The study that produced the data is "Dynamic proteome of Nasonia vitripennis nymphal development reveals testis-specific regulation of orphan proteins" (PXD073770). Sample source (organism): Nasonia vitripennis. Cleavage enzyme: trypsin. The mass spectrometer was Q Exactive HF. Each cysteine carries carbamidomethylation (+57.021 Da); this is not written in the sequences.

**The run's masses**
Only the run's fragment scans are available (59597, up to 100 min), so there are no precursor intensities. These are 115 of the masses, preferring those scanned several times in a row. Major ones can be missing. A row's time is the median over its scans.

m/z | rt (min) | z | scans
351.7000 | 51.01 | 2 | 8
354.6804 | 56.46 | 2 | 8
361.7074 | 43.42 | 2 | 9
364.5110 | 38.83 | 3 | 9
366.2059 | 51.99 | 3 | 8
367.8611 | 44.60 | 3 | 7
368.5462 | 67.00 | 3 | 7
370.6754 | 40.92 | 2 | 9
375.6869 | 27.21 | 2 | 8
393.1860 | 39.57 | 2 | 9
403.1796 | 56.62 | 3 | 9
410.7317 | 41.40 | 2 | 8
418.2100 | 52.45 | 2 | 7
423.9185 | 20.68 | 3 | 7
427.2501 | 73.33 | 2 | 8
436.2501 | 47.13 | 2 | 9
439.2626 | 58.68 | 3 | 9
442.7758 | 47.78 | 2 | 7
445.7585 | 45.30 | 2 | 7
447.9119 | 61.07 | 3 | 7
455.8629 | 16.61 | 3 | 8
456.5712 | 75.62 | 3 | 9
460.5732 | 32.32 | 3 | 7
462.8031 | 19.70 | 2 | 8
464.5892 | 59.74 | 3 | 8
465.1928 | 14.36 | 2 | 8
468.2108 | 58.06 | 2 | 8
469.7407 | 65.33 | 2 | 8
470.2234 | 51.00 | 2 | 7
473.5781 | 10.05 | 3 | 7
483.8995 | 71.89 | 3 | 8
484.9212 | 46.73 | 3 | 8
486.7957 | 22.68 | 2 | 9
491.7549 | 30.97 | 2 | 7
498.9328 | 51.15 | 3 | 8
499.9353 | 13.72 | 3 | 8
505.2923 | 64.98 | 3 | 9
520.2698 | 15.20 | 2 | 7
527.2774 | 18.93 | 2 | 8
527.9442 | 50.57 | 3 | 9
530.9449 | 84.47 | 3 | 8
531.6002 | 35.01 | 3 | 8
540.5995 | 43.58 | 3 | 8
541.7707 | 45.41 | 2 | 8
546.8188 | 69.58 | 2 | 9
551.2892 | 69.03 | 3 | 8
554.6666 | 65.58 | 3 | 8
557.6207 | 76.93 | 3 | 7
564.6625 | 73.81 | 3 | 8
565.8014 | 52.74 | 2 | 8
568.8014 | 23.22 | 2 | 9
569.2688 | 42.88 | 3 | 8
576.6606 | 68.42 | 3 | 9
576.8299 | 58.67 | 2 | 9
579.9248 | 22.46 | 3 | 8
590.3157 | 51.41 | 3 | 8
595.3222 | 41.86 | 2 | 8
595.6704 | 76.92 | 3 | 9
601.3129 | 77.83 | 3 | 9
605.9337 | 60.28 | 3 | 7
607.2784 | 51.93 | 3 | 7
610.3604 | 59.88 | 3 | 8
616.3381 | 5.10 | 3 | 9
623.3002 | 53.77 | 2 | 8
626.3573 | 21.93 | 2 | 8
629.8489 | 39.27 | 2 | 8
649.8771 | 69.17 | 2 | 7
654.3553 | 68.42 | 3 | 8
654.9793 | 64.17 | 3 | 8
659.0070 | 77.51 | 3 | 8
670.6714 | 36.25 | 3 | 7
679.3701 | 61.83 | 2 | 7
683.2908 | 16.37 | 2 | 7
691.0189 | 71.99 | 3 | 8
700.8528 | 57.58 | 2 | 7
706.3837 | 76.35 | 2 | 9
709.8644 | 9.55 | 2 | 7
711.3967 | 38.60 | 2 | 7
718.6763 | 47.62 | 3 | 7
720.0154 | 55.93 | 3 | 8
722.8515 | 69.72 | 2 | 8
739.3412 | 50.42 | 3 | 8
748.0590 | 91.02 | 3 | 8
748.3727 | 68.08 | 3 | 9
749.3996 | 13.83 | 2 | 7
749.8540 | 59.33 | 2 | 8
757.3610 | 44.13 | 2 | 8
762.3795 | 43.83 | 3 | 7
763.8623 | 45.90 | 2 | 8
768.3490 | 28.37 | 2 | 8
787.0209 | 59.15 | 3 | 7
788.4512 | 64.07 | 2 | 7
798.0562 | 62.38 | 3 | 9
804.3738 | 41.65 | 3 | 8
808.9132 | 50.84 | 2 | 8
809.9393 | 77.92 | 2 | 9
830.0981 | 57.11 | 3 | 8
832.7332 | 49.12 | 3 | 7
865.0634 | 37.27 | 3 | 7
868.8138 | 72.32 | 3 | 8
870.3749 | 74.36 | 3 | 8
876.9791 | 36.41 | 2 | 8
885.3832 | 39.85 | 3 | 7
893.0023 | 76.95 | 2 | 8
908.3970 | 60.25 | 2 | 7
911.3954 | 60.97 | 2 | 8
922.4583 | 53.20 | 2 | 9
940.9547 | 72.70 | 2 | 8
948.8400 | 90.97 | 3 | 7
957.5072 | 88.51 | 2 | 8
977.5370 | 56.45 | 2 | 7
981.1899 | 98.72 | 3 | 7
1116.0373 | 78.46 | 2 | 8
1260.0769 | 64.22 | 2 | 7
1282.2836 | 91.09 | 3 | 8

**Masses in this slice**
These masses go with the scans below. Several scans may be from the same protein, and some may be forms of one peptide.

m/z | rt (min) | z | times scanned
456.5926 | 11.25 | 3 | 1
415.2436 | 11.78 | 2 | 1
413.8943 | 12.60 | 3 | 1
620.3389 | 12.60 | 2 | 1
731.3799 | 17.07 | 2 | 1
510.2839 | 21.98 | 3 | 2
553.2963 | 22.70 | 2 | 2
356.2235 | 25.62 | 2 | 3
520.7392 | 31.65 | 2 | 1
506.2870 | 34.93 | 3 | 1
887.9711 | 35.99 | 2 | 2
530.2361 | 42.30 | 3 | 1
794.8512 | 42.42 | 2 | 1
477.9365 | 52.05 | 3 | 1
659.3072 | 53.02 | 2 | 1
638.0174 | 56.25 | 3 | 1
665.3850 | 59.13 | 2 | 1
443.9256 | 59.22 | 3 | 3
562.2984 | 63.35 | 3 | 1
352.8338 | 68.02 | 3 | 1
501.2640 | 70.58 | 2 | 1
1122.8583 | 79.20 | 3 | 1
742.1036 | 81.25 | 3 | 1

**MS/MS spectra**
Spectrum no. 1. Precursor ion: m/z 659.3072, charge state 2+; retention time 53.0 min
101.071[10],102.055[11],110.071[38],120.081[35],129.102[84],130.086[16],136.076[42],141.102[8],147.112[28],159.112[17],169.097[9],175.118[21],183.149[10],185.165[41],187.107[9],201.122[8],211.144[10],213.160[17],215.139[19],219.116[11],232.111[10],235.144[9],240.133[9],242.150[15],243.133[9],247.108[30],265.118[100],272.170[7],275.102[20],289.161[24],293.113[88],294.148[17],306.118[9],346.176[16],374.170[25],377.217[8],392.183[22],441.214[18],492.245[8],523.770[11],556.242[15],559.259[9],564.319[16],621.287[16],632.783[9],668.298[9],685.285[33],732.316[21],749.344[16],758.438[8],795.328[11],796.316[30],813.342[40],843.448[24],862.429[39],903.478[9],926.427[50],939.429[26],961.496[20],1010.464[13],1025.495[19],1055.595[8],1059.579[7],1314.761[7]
Ranked matches: {"EYVIQEDFM(ox)K": "99%"}
Source protein: AAA+ ATPase domain-containing protein (100117671, A0A7M7IML9)
Annotation: imm. Q = 101.071; a1 = 102.055; imm. F = 120.081; y1-H2O = 129.102; y1-NH3 = 130.086; imm. Y = 136.076; y1 = 147.112; internal VI-CO = 185.165; internal VI = 213.160; internal IQ = 242.150; a2 = 265.118; b2-H2O = 275.102; b2 = 293.113; y2 = 294.148; b3-H2O = 374.170; y3-CH4SO = 377.217; b3 = 392.183; y3 = 441.214; y4-CH4SO = 492.245; y4 = 556.242; y5-CH4SO = 621.287; y5 = 685.285; y6-CH4SO = 749.344; y6-H2O = 795.328; y6-NH3 = 796.316; y6 = 813.342; y7-CH4SO = 862.429; y7 = 926.427; y8-CH4SO = 961.496; y8 = 1025.495

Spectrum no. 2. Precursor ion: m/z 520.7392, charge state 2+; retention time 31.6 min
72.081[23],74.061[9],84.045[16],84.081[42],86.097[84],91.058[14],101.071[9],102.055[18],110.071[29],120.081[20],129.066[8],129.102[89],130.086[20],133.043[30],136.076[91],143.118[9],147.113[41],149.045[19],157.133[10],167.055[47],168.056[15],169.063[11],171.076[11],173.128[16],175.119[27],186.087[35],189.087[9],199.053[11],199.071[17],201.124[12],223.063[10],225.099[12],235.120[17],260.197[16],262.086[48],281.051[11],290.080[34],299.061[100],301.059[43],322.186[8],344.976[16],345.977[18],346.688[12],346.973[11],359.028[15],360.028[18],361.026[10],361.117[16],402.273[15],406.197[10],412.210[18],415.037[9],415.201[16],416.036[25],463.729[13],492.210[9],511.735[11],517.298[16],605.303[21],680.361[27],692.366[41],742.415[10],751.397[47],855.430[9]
Ranked matches: {"CEAYDAALK": "99%"}
Source protein: peptidylprolyl isomerase (100679156, A0A7M7H695)
Annotation: imm. E-H2O = 84.045; imm. K-NH3 = 84.081; imm. L/I = 86.097; imm. E = 102.055; y1-H2O = 129.102; y1-NH3 = 130.086; a1 = 133.043; imm. Y = 136.076; y1 = 147.113; y2 = 260.197; a2 = 262.086; b2 = 290.080; b3 = 361.117; y4 = 402.273; precursor-H2O²⁺ = 511.735; y5 = 517.298; y6 = 680.361; y7 = 751.397

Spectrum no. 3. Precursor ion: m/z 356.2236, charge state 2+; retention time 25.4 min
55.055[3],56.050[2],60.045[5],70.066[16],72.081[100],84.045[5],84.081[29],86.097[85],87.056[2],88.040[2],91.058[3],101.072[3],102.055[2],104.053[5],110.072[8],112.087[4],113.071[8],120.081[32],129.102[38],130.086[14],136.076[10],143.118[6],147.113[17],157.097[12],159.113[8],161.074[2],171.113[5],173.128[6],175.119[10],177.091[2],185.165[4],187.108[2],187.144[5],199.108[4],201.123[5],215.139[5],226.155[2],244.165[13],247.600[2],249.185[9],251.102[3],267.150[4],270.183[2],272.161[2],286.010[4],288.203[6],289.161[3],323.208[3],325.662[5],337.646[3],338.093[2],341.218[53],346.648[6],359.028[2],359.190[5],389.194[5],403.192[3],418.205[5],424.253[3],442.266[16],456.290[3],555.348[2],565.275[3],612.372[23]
Ranked matches: {"VGITPPK": "99%"}
Source protein: AAA+ ATPase domain-containing protein (100117671, A0A7M7IML9)
Annotation: imm. P = 70.066; imm. V = 72.081; imm. K-NH3 = 84.081; imm. L/I = 86.097; a2 = 129.102; y1-NH3 = 130.086; internal GI-CO = 143.118; y1 = 147.113; b2 = 157.097; internal GI = 171.113; internal IT-CO = 187.144; internal TP = 199.108; internal IT = 215.139; y2-H2O = 226.155; y2 = 244.165; b3 = 270.183; internal GIT = 272.161; y3-H2O = 323.208; y3 = 341.218; y4-H2O = 424.253; y4 = 442.266; y5 = 555.348; y6 = 612.372

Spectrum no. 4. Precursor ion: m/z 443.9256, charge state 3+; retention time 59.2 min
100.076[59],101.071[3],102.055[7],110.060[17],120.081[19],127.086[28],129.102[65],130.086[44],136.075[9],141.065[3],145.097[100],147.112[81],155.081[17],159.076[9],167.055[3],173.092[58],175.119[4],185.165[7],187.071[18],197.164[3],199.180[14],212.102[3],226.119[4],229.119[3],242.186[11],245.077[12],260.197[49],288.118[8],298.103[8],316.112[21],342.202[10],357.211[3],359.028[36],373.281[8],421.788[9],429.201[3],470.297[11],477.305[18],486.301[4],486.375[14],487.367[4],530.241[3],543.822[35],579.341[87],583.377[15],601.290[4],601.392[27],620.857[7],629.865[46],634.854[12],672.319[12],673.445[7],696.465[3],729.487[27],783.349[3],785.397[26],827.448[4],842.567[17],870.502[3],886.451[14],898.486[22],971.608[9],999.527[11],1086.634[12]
Ranked matches: {"ATADELKDIIIK": "99%"}
Source protein: Sepiapterin reductase (A0A7M7GBY9)
Annotation: imm. E = 102.055; y1-H2O = 129.102; y1-NH3 = 130.086; a2 = 145.097; y1 = 147.112; b2-H2O = 155.081; internal AD-CO = 159.076; b2 = 173.092; internal AD = 187.071; b3-H2O = 226.119; internal DI = 229.119; y2-H2O = 242.186; internal DE = 245.077; y2 = 260.197; internal TAD = 288.118; internal ADE-H2O = 298.103; internal ADE = 316.112; internal DII = 342.202; internal LKD = 357.211; y3 = 373.281; y7²⁺ = 421.788; internal ADEL = 429.201; internal LKDI = 470.297; y8-H2O²⁺ = 477.305; y9²⁺ = 543.822; y10²⁺ = 579.341; y5-H2O = 583.377; b6 = 601.290; y5 = 601.392; y11-H2O²⁺ = 620.857; y11²⁺ = 629.865; y6 = 729.487; y7 = 842.567; y8 = 971.608; y9 = 1086.634

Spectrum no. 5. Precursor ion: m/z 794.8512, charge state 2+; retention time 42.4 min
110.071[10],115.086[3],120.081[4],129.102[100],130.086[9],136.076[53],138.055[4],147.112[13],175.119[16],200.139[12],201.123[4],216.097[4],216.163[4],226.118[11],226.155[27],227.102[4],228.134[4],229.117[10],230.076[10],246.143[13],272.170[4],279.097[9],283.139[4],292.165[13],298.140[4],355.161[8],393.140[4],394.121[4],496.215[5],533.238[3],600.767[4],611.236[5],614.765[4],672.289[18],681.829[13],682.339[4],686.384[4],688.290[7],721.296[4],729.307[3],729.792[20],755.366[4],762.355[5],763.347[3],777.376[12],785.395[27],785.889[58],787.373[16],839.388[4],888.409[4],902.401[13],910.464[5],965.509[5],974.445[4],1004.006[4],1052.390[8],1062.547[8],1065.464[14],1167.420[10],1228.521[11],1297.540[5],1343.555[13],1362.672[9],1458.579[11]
Ranked matches: {"YKSGDHVDYYDNL": "98%"}
Source protein: Sepiapterin reductase (A0A7M7GBY9)
Annotation: imm. H = 110.071; imm. Y = 136.076; y2-H2O = 228.134; y2-NH3 = 229.117; y2 = 246.143; b2 = 292.165; internal YDN = 393.140; b9²⁺ = 533.238; b10²⁺ = 614.765; b11²⁺ = 672.289; b12²⁺ = 729.307; b7 = 787.373; b8 = 902.401; b9 = 1065.464; b10 = 1228.521; y11 = 1297.540; b11 = 1343.555

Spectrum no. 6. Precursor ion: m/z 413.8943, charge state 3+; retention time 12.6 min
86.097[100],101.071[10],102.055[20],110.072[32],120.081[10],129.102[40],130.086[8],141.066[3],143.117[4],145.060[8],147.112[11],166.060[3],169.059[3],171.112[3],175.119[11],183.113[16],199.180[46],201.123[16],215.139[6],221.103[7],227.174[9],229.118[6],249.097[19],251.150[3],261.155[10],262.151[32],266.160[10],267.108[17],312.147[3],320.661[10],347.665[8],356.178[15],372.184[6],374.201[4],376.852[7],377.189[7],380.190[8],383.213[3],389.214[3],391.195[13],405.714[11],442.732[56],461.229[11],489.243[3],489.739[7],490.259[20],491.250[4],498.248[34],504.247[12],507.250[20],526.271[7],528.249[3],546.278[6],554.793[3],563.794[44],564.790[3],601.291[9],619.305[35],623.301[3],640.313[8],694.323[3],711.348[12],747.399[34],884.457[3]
Ranked matches: {"LLEHKEVESR": "99%"}
Source protein: AAA+ ATPase domain-containing protein (100117671, A0A7M7IML9)
Annotation: imm. L/I = 86.097; imm. E = 102.055; imm. H = 110.072; y1 = 175.119; a2 = 199.180; internal EV-CO = 201.123; b2 = 227.174; internal EV = 229.118; internal EH-H2O = 249.097; y2 = 262.151; internal HK = 266.160; internal EH = 267.108; y6²⁺ = 374.201; internal LEH = 380.190; y3 = 391.195; y7²⁺ = 442.732; y4 = 490.259; y8-H2O²⁺ = 498.248; y8²⁺ = 507.250; y9-H2O²⁺ = 554.793; y9²⁺ = 563.794; y5-H2O = 601.291; y5 = 619.305; y6 = 747.399; y7 = 884.457

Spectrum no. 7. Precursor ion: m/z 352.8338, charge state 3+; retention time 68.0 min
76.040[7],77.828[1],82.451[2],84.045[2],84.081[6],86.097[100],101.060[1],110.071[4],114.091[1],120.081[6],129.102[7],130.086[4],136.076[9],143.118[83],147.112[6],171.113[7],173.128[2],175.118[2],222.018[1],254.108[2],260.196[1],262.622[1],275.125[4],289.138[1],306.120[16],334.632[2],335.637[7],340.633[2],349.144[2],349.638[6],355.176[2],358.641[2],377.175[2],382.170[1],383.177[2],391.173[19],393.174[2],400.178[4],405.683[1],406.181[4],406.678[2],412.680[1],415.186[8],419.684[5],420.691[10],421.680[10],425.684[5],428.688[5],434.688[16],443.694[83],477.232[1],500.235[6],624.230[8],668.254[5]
Ranked matches: {"GIIGDHCER": "85%"}
Source protein: Attractin-like protein 1 (A0A7M7IXM1)
Annotation: imm. E-H2O = 84.045; imm. L/I = 86.097; imm. H = 110.071; a2 = 143.118; b2 = 171.113; y1 = 175.118; y5-H2O²⁺ = 349.638; y5²⁺ = 358.641; y7-H2O²⁺ = 434.688; y7²⁺ = 443.694; y8²⁺ = 500.235

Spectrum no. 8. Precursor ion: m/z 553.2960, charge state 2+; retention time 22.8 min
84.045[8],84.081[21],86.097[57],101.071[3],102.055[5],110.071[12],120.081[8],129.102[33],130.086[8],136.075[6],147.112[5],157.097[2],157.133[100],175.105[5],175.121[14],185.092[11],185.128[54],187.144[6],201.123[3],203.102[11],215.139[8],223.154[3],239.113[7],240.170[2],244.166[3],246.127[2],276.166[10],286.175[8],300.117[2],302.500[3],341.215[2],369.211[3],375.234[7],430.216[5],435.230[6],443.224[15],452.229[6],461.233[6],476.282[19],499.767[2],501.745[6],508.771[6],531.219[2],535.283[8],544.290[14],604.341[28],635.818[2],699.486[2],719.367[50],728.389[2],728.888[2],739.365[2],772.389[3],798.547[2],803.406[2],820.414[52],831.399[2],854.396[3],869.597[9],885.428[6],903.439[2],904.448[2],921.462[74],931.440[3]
Ranked matches: {"ALTTDQTVTR": "99%"}
Source protein: Sepiapterin reductase (A0A7M7GBY9)
Annotation: imm. Q-NH3 = 84.045; imm. L/I = 86.097; imm. Q = 101.071; a2 = 157.133; y1 = 175.121; internal TT-H2O = 185.092; b2 = 185.128; internal LT-CO = 187.144; internal TV = 201.123; internal TT = 203.102; internal LT = 215.139; y2 = 276.166; b3 = 286.175; b4-H2O = 369.211; y3 = 375.234; y8-H2O²⁺ = 452.229; y8²⁺ = 461.233; y4 = 476.282; y9-H2O²⁺ = 508.771; precursor-H2O²⁺ = 544.290; y5 = 604.341; y6 = 719.367; y7 = 820.414; y8 = 921.462

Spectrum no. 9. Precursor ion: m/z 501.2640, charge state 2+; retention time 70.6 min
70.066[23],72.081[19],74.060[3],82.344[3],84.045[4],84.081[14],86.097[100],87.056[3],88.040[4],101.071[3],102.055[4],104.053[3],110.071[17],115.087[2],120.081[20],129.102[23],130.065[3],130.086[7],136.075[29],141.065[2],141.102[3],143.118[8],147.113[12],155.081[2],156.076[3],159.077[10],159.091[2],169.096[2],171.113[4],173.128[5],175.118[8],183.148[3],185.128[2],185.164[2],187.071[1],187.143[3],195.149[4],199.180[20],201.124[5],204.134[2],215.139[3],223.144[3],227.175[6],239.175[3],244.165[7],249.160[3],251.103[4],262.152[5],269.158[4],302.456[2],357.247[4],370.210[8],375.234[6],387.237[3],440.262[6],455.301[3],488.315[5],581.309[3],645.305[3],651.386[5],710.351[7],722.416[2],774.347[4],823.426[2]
Ranked matches: {"KYERYSR": "55%"}
Source protein: Odorant receptor (A0A7M6UVX3), if the peptide is right
Annotation: imm. E-H2O = 84.045; imm. K-NH3 = 84.081; imm. E = 102.055; imm. Y = 136.075; y1 = 175.118; y2 = 262.152; y4 = 581.309; y5 = 710.351

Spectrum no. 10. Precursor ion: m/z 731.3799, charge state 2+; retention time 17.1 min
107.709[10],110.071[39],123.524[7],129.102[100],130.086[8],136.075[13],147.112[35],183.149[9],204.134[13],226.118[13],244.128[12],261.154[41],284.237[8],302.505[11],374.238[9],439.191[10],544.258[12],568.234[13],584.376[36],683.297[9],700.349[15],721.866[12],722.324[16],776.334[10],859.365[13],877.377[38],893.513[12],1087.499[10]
Ranked matches: unknown

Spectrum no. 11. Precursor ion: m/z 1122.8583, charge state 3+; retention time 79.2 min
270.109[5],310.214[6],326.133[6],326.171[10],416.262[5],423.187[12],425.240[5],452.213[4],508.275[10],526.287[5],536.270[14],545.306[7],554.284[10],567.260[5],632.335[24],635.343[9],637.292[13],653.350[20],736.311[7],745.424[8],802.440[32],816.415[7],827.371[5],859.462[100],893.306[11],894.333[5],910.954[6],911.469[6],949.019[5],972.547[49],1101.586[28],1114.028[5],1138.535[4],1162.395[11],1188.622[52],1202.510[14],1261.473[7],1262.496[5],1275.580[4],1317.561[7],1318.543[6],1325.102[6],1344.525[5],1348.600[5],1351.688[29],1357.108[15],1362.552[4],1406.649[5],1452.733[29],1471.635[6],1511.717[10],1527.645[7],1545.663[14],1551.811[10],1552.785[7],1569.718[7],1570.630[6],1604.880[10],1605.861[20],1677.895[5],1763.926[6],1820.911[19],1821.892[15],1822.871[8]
Ranked matches: {"EVDPLVYNM(ox)SHEDPGDVTYSEIGGLSEQIR with an M+1 precursor": "98%"}
Source protein: AAA+ ATPase domain-containing protein (100117671, A0A7M7IML9)
Annotation: internal DPG = 270.109; internal PLV = 310.214; b3-H2O = 326.133; internal DPL = 326.171; y3 = 416.262; b4-H2O = 423.187; internal VDPL = 425.240; a5 = 526.287; b5-H2O = 536.270; y4 = 545.306; b5 = 554.284; y5 = 632.335; b6-H2O = 635.343; b6 = 653.350; y6 = 745.424; y7 = 802.440; b7 = 816.415; y8 = 859.462; y17²⁺ = 910.954; y9 = 972.547; y10 = 1101.586; y11 = 1188.622; y23²⁺ = 1275.580; y24-CH4SO²⁺ = 1325.102; y24-NH3²⁺ = 1348.600; y12 = 1351.688; y24²⁺ = 1357.108; y25²⁺ = 1406.649; y13 = 1452.733; y27²⁺ = 1511.717; b13-H2O = 1527.645; b13 = 1545.663; y14 = 1551.811; y17 = 1820.911

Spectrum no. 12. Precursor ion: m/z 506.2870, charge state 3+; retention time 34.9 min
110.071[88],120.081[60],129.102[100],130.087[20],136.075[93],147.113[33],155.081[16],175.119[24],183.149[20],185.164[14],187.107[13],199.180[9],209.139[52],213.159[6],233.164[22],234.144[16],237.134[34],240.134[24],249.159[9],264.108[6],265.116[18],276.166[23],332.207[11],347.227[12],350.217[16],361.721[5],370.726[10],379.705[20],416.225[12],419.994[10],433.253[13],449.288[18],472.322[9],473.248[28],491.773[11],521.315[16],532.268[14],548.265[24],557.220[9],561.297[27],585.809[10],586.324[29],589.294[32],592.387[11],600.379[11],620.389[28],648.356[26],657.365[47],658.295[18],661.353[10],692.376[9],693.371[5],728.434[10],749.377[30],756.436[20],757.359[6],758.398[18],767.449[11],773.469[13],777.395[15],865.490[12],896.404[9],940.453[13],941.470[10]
Ranked matches: {"HVIVKYESVDLSK": "90%"}
Source protein: Sepiapterin reductase (A0A7M7GBY9)
Annotation: imm. H = 110.071; y1-H2O = 129.102; y1-NH3 = 130.087; imm. Y = 136.075; y1 = 147.113; a2 = 209.139; y2 = 234.144; b2 = 237.134; b3-H2O = 332.207; y3 = 347.227; b3 = 350.217; b6-H2O²⁺ = 361.721; b6²⁺ = 370.726; b4 = 449.288; b10²⁺ = 585.809; y6 = 648.356; y7 = 777.395; y8 = 940.453
Another precursor seems to contribute: ATHGFSGVPITENGK, charge 3, m/z 505.59; its peaks: y5 = 548.265; b7 = 658.295; y6 = 661.353; b8 = 757.359; y7 = 758.398

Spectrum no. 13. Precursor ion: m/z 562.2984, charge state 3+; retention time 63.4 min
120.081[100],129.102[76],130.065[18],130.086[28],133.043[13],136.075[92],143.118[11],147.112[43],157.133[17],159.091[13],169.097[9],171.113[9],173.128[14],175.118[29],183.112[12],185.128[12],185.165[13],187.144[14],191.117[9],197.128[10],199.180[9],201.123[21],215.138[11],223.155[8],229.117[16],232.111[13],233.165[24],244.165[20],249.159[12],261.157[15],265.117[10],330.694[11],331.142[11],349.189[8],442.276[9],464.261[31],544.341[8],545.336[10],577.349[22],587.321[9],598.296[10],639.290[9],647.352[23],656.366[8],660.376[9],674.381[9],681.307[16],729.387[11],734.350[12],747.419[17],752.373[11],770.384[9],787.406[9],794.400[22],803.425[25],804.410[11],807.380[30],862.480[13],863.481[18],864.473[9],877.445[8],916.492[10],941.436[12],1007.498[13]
Ranked matches: {"HVINITSLCGIQAMK": "99%"}
Source protein: Sepiapterin reductase (A0A7M7GBY9)
Annotation: y1-H2O = 129.102; y1-NH3 = 130.086; imm. C(cam) = 133.043; y1 = 147.112; b6-H2O²⁺ = 330.694; internal LCG = 331.142; y3 = 349.189; b4 = 464.261; b5 = 577.349; y6 = 647.352; b6-H2O = 660.376; b7-H2O = 747.419; y7 = 807.380; y9 = 1007.498

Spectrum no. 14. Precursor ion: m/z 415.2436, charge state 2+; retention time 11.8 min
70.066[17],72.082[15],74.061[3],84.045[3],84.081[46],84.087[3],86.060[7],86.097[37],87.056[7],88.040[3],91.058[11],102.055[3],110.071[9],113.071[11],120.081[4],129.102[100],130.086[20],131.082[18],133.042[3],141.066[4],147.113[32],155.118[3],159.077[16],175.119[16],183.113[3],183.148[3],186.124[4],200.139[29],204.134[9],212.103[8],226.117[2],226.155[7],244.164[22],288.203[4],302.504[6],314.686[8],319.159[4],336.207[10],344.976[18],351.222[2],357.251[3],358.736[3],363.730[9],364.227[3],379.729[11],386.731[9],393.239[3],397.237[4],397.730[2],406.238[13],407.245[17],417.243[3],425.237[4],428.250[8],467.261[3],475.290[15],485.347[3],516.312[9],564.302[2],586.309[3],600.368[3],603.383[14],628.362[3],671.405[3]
Ranked matches: {"GTADKLPK": "99%"}
Source protein: Sepiapterin reductase (A0A7M7GBY9)
Annotation: imm. P = 70.066; imm. T = 74.061; imm. K-NH3 = 84.081; imm. L/I = 86.097; imm. D = 88.040; y1-H2O = 129.102; y1-NH3 = 130.086; a2 = 131.082; b2-H2O = 141.066; y1 = 147.113; b2 = 159.077; b3-H2O = 212.103; y2-H2O = 226.155; y2 = 244.164; y6²⁺ = 336.207; y3 = 357.251; y7²⁺ = 386.731; precursor-H2O²⁺ = 406.238; internal ADKL = 428.250; y4 = 485.347; b6 = 586.309; y5 = 600.368; y6 = 671.405

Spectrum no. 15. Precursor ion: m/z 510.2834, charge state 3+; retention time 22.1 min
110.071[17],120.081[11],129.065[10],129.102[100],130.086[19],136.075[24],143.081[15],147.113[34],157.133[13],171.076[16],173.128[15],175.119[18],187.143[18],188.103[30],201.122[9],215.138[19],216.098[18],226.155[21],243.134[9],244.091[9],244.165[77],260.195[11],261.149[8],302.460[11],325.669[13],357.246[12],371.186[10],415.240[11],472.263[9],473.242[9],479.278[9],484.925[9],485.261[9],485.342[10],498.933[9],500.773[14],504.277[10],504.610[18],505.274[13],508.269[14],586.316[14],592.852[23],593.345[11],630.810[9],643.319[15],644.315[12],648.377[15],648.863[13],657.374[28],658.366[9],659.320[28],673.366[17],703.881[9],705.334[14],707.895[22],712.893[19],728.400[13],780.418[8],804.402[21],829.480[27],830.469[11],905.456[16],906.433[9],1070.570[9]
Compared with scan 14, this peptide measures about 699.36 Da heavier. The peaks in common include scan 14's y1, y2, y3 and y4.
Ranked matches: {"NTENLKGTADKLPK": "99%"}
Source protein: Sepiapterin reductase (A0A7M7GBY9)
Annotation: y1-H2O = 129.102; y1-NH3 = 130.086; y1 = 147.113; a2 = 188.103; b2 = 216.098; y2-H2O = 226.155; y2 = 244.165; y3 = 357.246; y8²⁺ = 415.240; y4 = 485.342; precursor-H2O³⁺ = 504.277; precursor-NH3³⁺ = 504.610; y11²⁺ = 592.852; y12-H2O²⁺ = 648.377; y12-NH3²⁺ = 648.863; y12²⁺ = 657.374; y13²⁺ = 707.895; y8 = 829.480

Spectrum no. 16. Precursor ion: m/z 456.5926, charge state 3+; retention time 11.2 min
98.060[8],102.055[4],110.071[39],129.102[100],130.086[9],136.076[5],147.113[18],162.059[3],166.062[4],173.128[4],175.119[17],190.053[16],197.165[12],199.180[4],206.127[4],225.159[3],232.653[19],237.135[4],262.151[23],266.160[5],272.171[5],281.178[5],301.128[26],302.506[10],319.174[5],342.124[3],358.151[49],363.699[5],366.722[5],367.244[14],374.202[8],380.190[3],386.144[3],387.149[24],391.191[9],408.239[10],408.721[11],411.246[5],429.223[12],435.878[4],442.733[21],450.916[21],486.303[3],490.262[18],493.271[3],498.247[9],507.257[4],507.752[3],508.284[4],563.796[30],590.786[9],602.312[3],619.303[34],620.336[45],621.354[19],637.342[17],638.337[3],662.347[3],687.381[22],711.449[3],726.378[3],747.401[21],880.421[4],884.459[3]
Relative to scan 6, this peptide measures about 128.09 Da heavier. Shared peaks include that scan's y4, y5, y6, y6²⁺, y7, y7²⁺, y8²⁺ and y9²⁺.
Ranked matches: {"KLLEHKEVESR": "99%"}
Source protein: AAA+ ATPase domain-containing protein (100117671, A0A7M7IML9)
Annotation: imm. E = 102.055; imm. H = 110.071; y1 = 175.119; b2-NH3 = 225.159; y2 = 262.151; b6-NH3²⁺ = 366.722; y6²⁺ = 374.202; internal LEH = 380.190; y3 = 391.191; y7²⁺ = 442.733; precursor-NH3³⁺ = 450.916; y4 = 490.262; y8-H2O²⁺ = 498.247; y8²⁺ = 507.257; internal LEHK = 508.284; y9²⁺ = 563.796; y5 = 619.303; y10²⁺ = 620.336; y6 = 747.401; y7 = 884.459

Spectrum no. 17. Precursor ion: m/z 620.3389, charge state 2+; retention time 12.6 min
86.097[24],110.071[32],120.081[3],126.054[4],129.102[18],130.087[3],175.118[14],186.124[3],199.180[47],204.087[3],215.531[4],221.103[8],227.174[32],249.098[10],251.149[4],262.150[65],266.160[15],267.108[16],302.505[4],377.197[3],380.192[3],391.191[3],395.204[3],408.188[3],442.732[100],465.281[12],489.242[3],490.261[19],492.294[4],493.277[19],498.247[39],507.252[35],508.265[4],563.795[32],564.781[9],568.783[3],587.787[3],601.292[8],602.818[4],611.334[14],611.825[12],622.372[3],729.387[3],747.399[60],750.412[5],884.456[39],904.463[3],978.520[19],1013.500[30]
The same neutral mass as scan 6, at another charge and at about the same time. Recurring here: that scan's y2, y3, y4, y6, y7, y7²⁺, y8²⁺ and y9²⁺.
Ranked matches: {"LLEHKEVESR": "99%"}
Source protein: AAA+ ATPase domain-containing protein (100117671, A0A7M7IML9)
Annotation: imm. L/I = 86.097; imm. H = 110.071; y1 = 175.118; a2 = 199.180; b2 = 227.174; internal EH-H2O = 249.098; y2 = 262.150; internal HK = 266.160; internal EH = 267.108; internal LEH = 380.192; y3 = 391.191; internal EHK = 395.204; y7²⁺ = 442.732; a4 = 465.281; y4 = 490.261; b4 = 493.277; y8-H2O²⁺ = 498.247; y8²⁺ = 507.252; y9²⁺ = 563.795; y5-H2O = 601.292; precursor-H2O²⁺ = 611.334; precursor-NH3²⁺ = 611.825; y6-H2O = 729.387; y6 = 747.399; b6 = 750.412; y7 = 884.456; b8 = 978.520; y8 = 1013.500

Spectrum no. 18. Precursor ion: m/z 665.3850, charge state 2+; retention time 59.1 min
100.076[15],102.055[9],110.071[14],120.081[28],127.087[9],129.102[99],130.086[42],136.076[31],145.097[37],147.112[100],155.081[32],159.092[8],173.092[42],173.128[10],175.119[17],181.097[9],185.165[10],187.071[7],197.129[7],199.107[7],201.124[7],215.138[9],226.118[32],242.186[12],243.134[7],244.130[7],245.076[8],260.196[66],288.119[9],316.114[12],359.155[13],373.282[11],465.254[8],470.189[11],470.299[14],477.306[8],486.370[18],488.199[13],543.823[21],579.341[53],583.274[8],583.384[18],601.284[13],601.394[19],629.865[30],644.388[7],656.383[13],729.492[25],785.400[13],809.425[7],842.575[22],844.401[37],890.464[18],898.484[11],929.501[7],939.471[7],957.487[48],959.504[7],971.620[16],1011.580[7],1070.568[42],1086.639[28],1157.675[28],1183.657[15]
The same neutral mass as scan 4, in a different charge state and at about the same time. Recurring here: scan 4's y5, y6, y7, y8, y9, y9²⁺, y10²⁺ and y11²⁺.
Ranked matches: {"ATADELKDIIIK": "99%"}
Source protein: Sepiapterin reductase (A0A7M7GBY9)
Annotation: imm. E = 102.055; y1-H2O = 129.102; y1-NH3 = 130.086; a2 = 145.097; y1 = 147.112; b2-H2O = 155.081; b2 = 173.092; internal AD = 187.071; internal EL-CO = 215.138; b3-H2O = 226.118; y2-H2O = 242.186; internal EL = 243.134; b3 = 244.130; internal DE = 245.076; y2 = 260.196; internal TAD = 288.119; internal ADE = 316.114; b4 = 359.155; y3 = 373.282; b5-H2O = 470.189; internal LKDI = 470.299; y8-H2O²⁺ = 477.306; y4 = 486.370; b5 = 488.199; y9²⁺ = 543.823; y10²⁺ = 579.341; b6-H2O = 583.274; y5-H2O = 583.384; b6 = 601.284; y5 = 601.394; y11²⁺ = 629.865; precursor-H2O²⁺ = 656.383; y6 = 729.492; y7 = 842.575; b8 = 844.401; b9-H2O = 939.471; b9 = 957.487; y8 = 971.620; b10 = 1070.568; y9 = 1086.639; y10 = 1157.675; b11 = 1183.657

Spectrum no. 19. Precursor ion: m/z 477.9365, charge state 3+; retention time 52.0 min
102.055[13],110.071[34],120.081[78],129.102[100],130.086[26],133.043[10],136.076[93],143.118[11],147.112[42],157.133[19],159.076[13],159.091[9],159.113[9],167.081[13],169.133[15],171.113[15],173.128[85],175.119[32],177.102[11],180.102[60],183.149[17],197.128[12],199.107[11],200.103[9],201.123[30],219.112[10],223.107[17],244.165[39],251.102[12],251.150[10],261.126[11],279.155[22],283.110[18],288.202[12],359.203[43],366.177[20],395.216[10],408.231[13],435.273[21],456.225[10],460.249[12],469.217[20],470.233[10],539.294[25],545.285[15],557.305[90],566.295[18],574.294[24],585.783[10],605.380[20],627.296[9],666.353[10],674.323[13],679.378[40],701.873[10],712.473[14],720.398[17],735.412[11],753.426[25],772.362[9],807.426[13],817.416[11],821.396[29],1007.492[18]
Ranked matches: {"SLVEHLPVPTPSR": "99%"}
Source protein: Neurobeachin (A0A7M7IUR7)
Annotation: imm. E = 102.055; imm. H = 110.071; a2 = 173.128; y1 = 175.119; b2 = 201.123; y5²⁺ = 279.155; y3 = 359.203; internal VEH = 366.177; y4 = 460.249; y5-H2O = 539.294; y5 = 557.305; b5 = 566.295; b6 = 679.378; y7-H2O = 735.412; y7 = 753.426
Another precursor seems to contribute: IM(ox)YSVFEHNFK, charge 3, m/z 477.56; its peaks: y1 = 147.112; b2 = 261.126; y4 = 545.285; y5 = 674.323; y6 = 821.396; y8 = 1007.492

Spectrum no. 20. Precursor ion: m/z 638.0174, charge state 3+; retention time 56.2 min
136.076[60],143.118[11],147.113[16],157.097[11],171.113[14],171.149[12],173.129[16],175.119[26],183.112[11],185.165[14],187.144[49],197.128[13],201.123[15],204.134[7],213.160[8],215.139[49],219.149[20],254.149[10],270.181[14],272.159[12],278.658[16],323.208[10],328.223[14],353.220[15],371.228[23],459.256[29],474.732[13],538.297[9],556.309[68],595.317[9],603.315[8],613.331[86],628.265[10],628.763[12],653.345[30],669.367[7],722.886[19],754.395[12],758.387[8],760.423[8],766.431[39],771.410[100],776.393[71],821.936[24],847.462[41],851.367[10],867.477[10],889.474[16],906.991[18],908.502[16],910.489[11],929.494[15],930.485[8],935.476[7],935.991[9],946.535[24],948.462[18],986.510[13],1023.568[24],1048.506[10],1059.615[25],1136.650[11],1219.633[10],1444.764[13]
Compared with scan 3, the neutral mass is about 1200.60 Da heavier. Shared peaks include scan 3's b2, b3 and y1. Moved by the same mass: that scan's y2 to 1444.764 (y14 here).
Ranked matches: {"VGITPPKGCLLYGPPGTGK": "99%"}
Source protein: AAA+ ATPase domain-containing protein (100117671, A0A7M7IML9)
Annotation: imm. Y = 136.076; internal GI-CO = 143.118; y1 = 147.113; b2 = 157.097; internal GI = 171.113; internal IT-CO = 187.144; internal IT-H2O = 197.128; y2 = 204.134; internal IT = 215.139; internal GIT-H2O = 254.149; b3 = 270.181; internal GIT = 272.159; y6²⁺ = 278.658; internal PPK = 323.208; b4-H2O = 353.220; b4 = 371.228; y5 = 459.256; y6-H2O = 538.297; y6 = 556.309; y7-H2O = 595.317; y7 = 613.331; internal PPKGCL = 653.345; y14²⁺ = 722.886; y8-H2O = 758.387; y15²⁺ = 771.410; y8 = 776.393; y16²⁺ = 821.936; y9 = 889.474; y18²⁺ = 906.991; b9 = 910.489; b10 = 1023.568; b11 = 1136.650; y14 = 1444.764

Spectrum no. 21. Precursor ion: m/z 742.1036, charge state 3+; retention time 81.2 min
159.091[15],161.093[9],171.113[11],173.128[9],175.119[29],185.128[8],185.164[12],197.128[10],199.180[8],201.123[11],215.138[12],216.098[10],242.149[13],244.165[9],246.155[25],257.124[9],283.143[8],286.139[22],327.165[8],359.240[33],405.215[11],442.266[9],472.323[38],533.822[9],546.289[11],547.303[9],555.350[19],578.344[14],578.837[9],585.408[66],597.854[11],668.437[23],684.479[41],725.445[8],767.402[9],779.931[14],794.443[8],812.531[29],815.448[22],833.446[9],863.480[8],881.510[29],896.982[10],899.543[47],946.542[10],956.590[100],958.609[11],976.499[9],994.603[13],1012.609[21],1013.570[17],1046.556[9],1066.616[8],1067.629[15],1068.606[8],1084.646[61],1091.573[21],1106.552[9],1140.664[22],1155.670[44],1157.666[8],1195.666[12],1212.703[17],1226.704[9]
Ranked matches: {"KIAEILGSSLQQGSQVLLLAR": "99%"}
Source protein: Sepiapterin reductase (A0A7M7GBY9)
Annotation: internal LG = 171.113; internal SL-CO = 173.128; y1 = 175.119; internal IA = 185.128; internal SL = 201.123; internal SQ = 216.098; internal LQ = 242.149; y2 = 246.155; internal QQ = 257.124; y3 = 359.240; b4 = 442.266; y4 = 472.323; y10-H2O²⁺ = 533.822; b5 = 555.350; y5 = 585.408; y11-H2O²⁺ = 597.854; b6 = 668.437; y6 = 684.479; y7 = 812.531; b9-H2O = 881.510; y9 = 956.590; b10-H2O = 994.603; b10 = 1012.609; y10-NH3 = 1067.629; y10 = 1084.646; b11 = 1140.664; y11-NH3 = 1195.666; y11 = 1212.703

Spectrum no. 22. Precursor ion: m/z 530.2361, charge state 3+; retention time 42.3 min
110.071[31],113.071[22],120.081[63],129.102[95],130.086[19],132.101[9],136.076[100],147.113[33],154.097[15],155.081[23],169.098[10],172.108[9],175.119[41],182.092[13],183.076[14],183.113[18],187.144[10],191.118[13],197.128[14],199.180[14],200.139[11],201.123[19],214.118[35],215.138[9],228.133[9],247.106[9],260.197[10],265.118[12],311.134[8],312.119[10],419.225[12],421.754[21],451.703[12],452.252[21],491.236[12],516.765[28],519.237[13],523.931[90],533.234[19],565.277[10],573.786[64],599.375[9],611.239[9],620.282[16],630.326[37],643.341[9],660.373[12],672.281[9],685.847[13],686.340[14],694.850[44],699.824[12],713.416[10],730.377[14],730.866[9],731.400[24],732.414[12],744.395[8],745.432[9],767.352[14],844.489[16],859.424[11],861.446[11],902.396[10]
Same neutral mass as scan 5, in a different charge state and at about the same time. Shared peaks include that scan's b8, b9²⁺ and b11²⁺.
Ranked matches: {"YKSGDHVDYYDNL": "90%"}
Source protein: Sepiapterin reductase (A0A7M7GBY9)
Annotation: imm. H = 110.071; y1 = 132.101; imm. Y = 136.076; y2-H2O = 228.133; b8²⁺ = 451.703; b9²⁺ = 533.234; b11²⁺ = 672.281; b8 = 902.396

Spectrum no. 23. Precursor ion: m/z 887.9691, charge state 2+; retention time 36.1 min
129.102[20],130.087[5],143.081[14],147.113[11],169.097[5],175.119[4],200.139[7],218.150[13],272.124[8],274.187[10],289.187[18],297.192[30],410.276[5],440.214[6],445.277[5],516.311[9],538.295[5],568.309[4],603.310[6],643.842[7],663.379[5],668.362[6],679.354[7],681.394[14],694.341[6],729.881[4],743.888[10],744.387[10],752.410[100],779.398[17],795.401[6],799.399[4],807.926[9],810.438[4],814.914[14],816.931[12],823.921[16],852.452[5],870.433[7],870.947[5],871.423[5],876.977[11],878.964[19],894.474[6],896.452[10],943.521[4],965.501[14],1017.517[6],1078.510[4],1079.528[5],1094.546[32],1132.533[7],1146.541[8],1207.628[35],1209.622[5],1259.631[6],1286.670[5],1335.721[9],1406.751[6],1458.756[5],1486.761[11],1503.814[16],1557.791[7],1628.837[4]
Ranked matches: no confident match

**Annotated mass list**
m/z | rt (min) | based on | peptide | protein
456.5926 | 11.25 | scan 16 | KLLEHKEVESR | AAA+ ATPase domain-containing protein (A0A7M7IML9)
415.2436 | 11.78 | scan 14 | GTADKLPK | Sepiapterin reductase (A0A7M7GBY9)
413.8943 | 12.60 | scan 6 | LLEHKEVESR | AAA+ ATPase domain-containing protein (A0A7M7IML9)
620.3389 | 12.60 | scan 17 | LLEHKEVESR | AAA+ ATPase domain-containing protein (A0A7M7IML9)
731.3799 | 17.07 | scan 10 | no label | -
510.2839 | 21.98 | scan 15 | NTENLKGTADKLPK | Sepiapterin reductase (A0A7M7GBY9)
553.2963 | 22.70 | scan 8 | ALTTDQTVTR | Sepiapterin reductase (A0A7M7GBY9)
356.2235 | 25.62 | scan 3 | VGITPPK | AAA+ ATPase domain-containing protein (A0A7M7IML9)
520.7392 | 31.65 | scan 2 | CEAYDAALK | peptidylprolyl isomerase (A0A7M7H695)
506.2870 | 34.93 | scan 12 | HVIVKYESVDLSK | Sepiapterin reductase (A0A7M7GBY9)
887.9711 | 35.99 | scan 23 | no label | -
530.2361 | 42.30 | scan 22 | YKSGDHVDYYDNL | Sepiapterin reductase (A0A7M7GBY9)
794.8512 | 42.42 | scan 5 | YKSGDHVDYYDNL | Sepiapterin reductase (A0A7M7GBY9)
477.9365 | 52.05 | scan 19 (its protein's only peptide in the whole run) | SLVEHLPVPTPSR | Neurobeachin (A0A7M7IUR7) (rests on one peptide)
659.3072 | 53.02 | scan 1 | EYVIQEDFM(ox)K | AAA+ ATPase domain-containing protein (A0A7M7IML9)
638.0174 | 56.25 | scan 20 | VGITPPKGCLLYGPPGTGK | AAA+ ATPase domain-containing protein (A0A7M7IML9)
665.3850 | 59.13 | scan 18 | ATADELKDIIIK | Sepiapterin reductase (A0A7M7GBY9)
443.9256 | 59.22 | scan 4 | ATADELKDIIIK | Sepiapterin reductase (A0A7M7GBY9)
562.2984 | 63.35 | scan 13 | HVINITSLCGIQAMK | Sepiapterin reductase (A0A7M7GBY9)
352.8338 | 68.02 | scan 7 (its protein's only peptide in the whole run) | GIIGDHCER | Attractin-like protein 1 (A0A7M7IXM1) (rests on one peptide)
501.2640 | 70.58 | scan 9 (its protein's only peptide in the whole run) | KYERYSR (uncertain) | Odorant receptor (A0A7M6UVX3), if the peptide is right (rests on one peptide)
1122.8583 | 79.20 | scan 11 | EVDPLVYNM(ox)SHEDPGDVTYSEIGGLSEQIR with an M+1 precursor | AAA+ ATPase domain-containing protein (A0A7M7IML9)
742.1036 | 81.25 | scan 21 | KIAEILGSSLQQGSQVLLLAR | Sepiapterin reductase (A0A7M7GBY9)

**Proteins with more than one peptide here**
- Scans 1, 3, 6, 11, 16, 17 and 20: 6 peptides of AAA+ ATPase domain-containing protein (100117671, A0A7M7IML9). These scans cover residues 19-29, 118-147, 166-184 and 364-373 of its 393 residues.
- Scans 4, 5, 8, 12, 13, 14, 15, 18, 21 and 22: 8 peptides of Sepiapterin reductase (A0A7M7GBY9). These scans cover residues 24-83, 151-165, 231-240 and 250-262 of its 262 residues.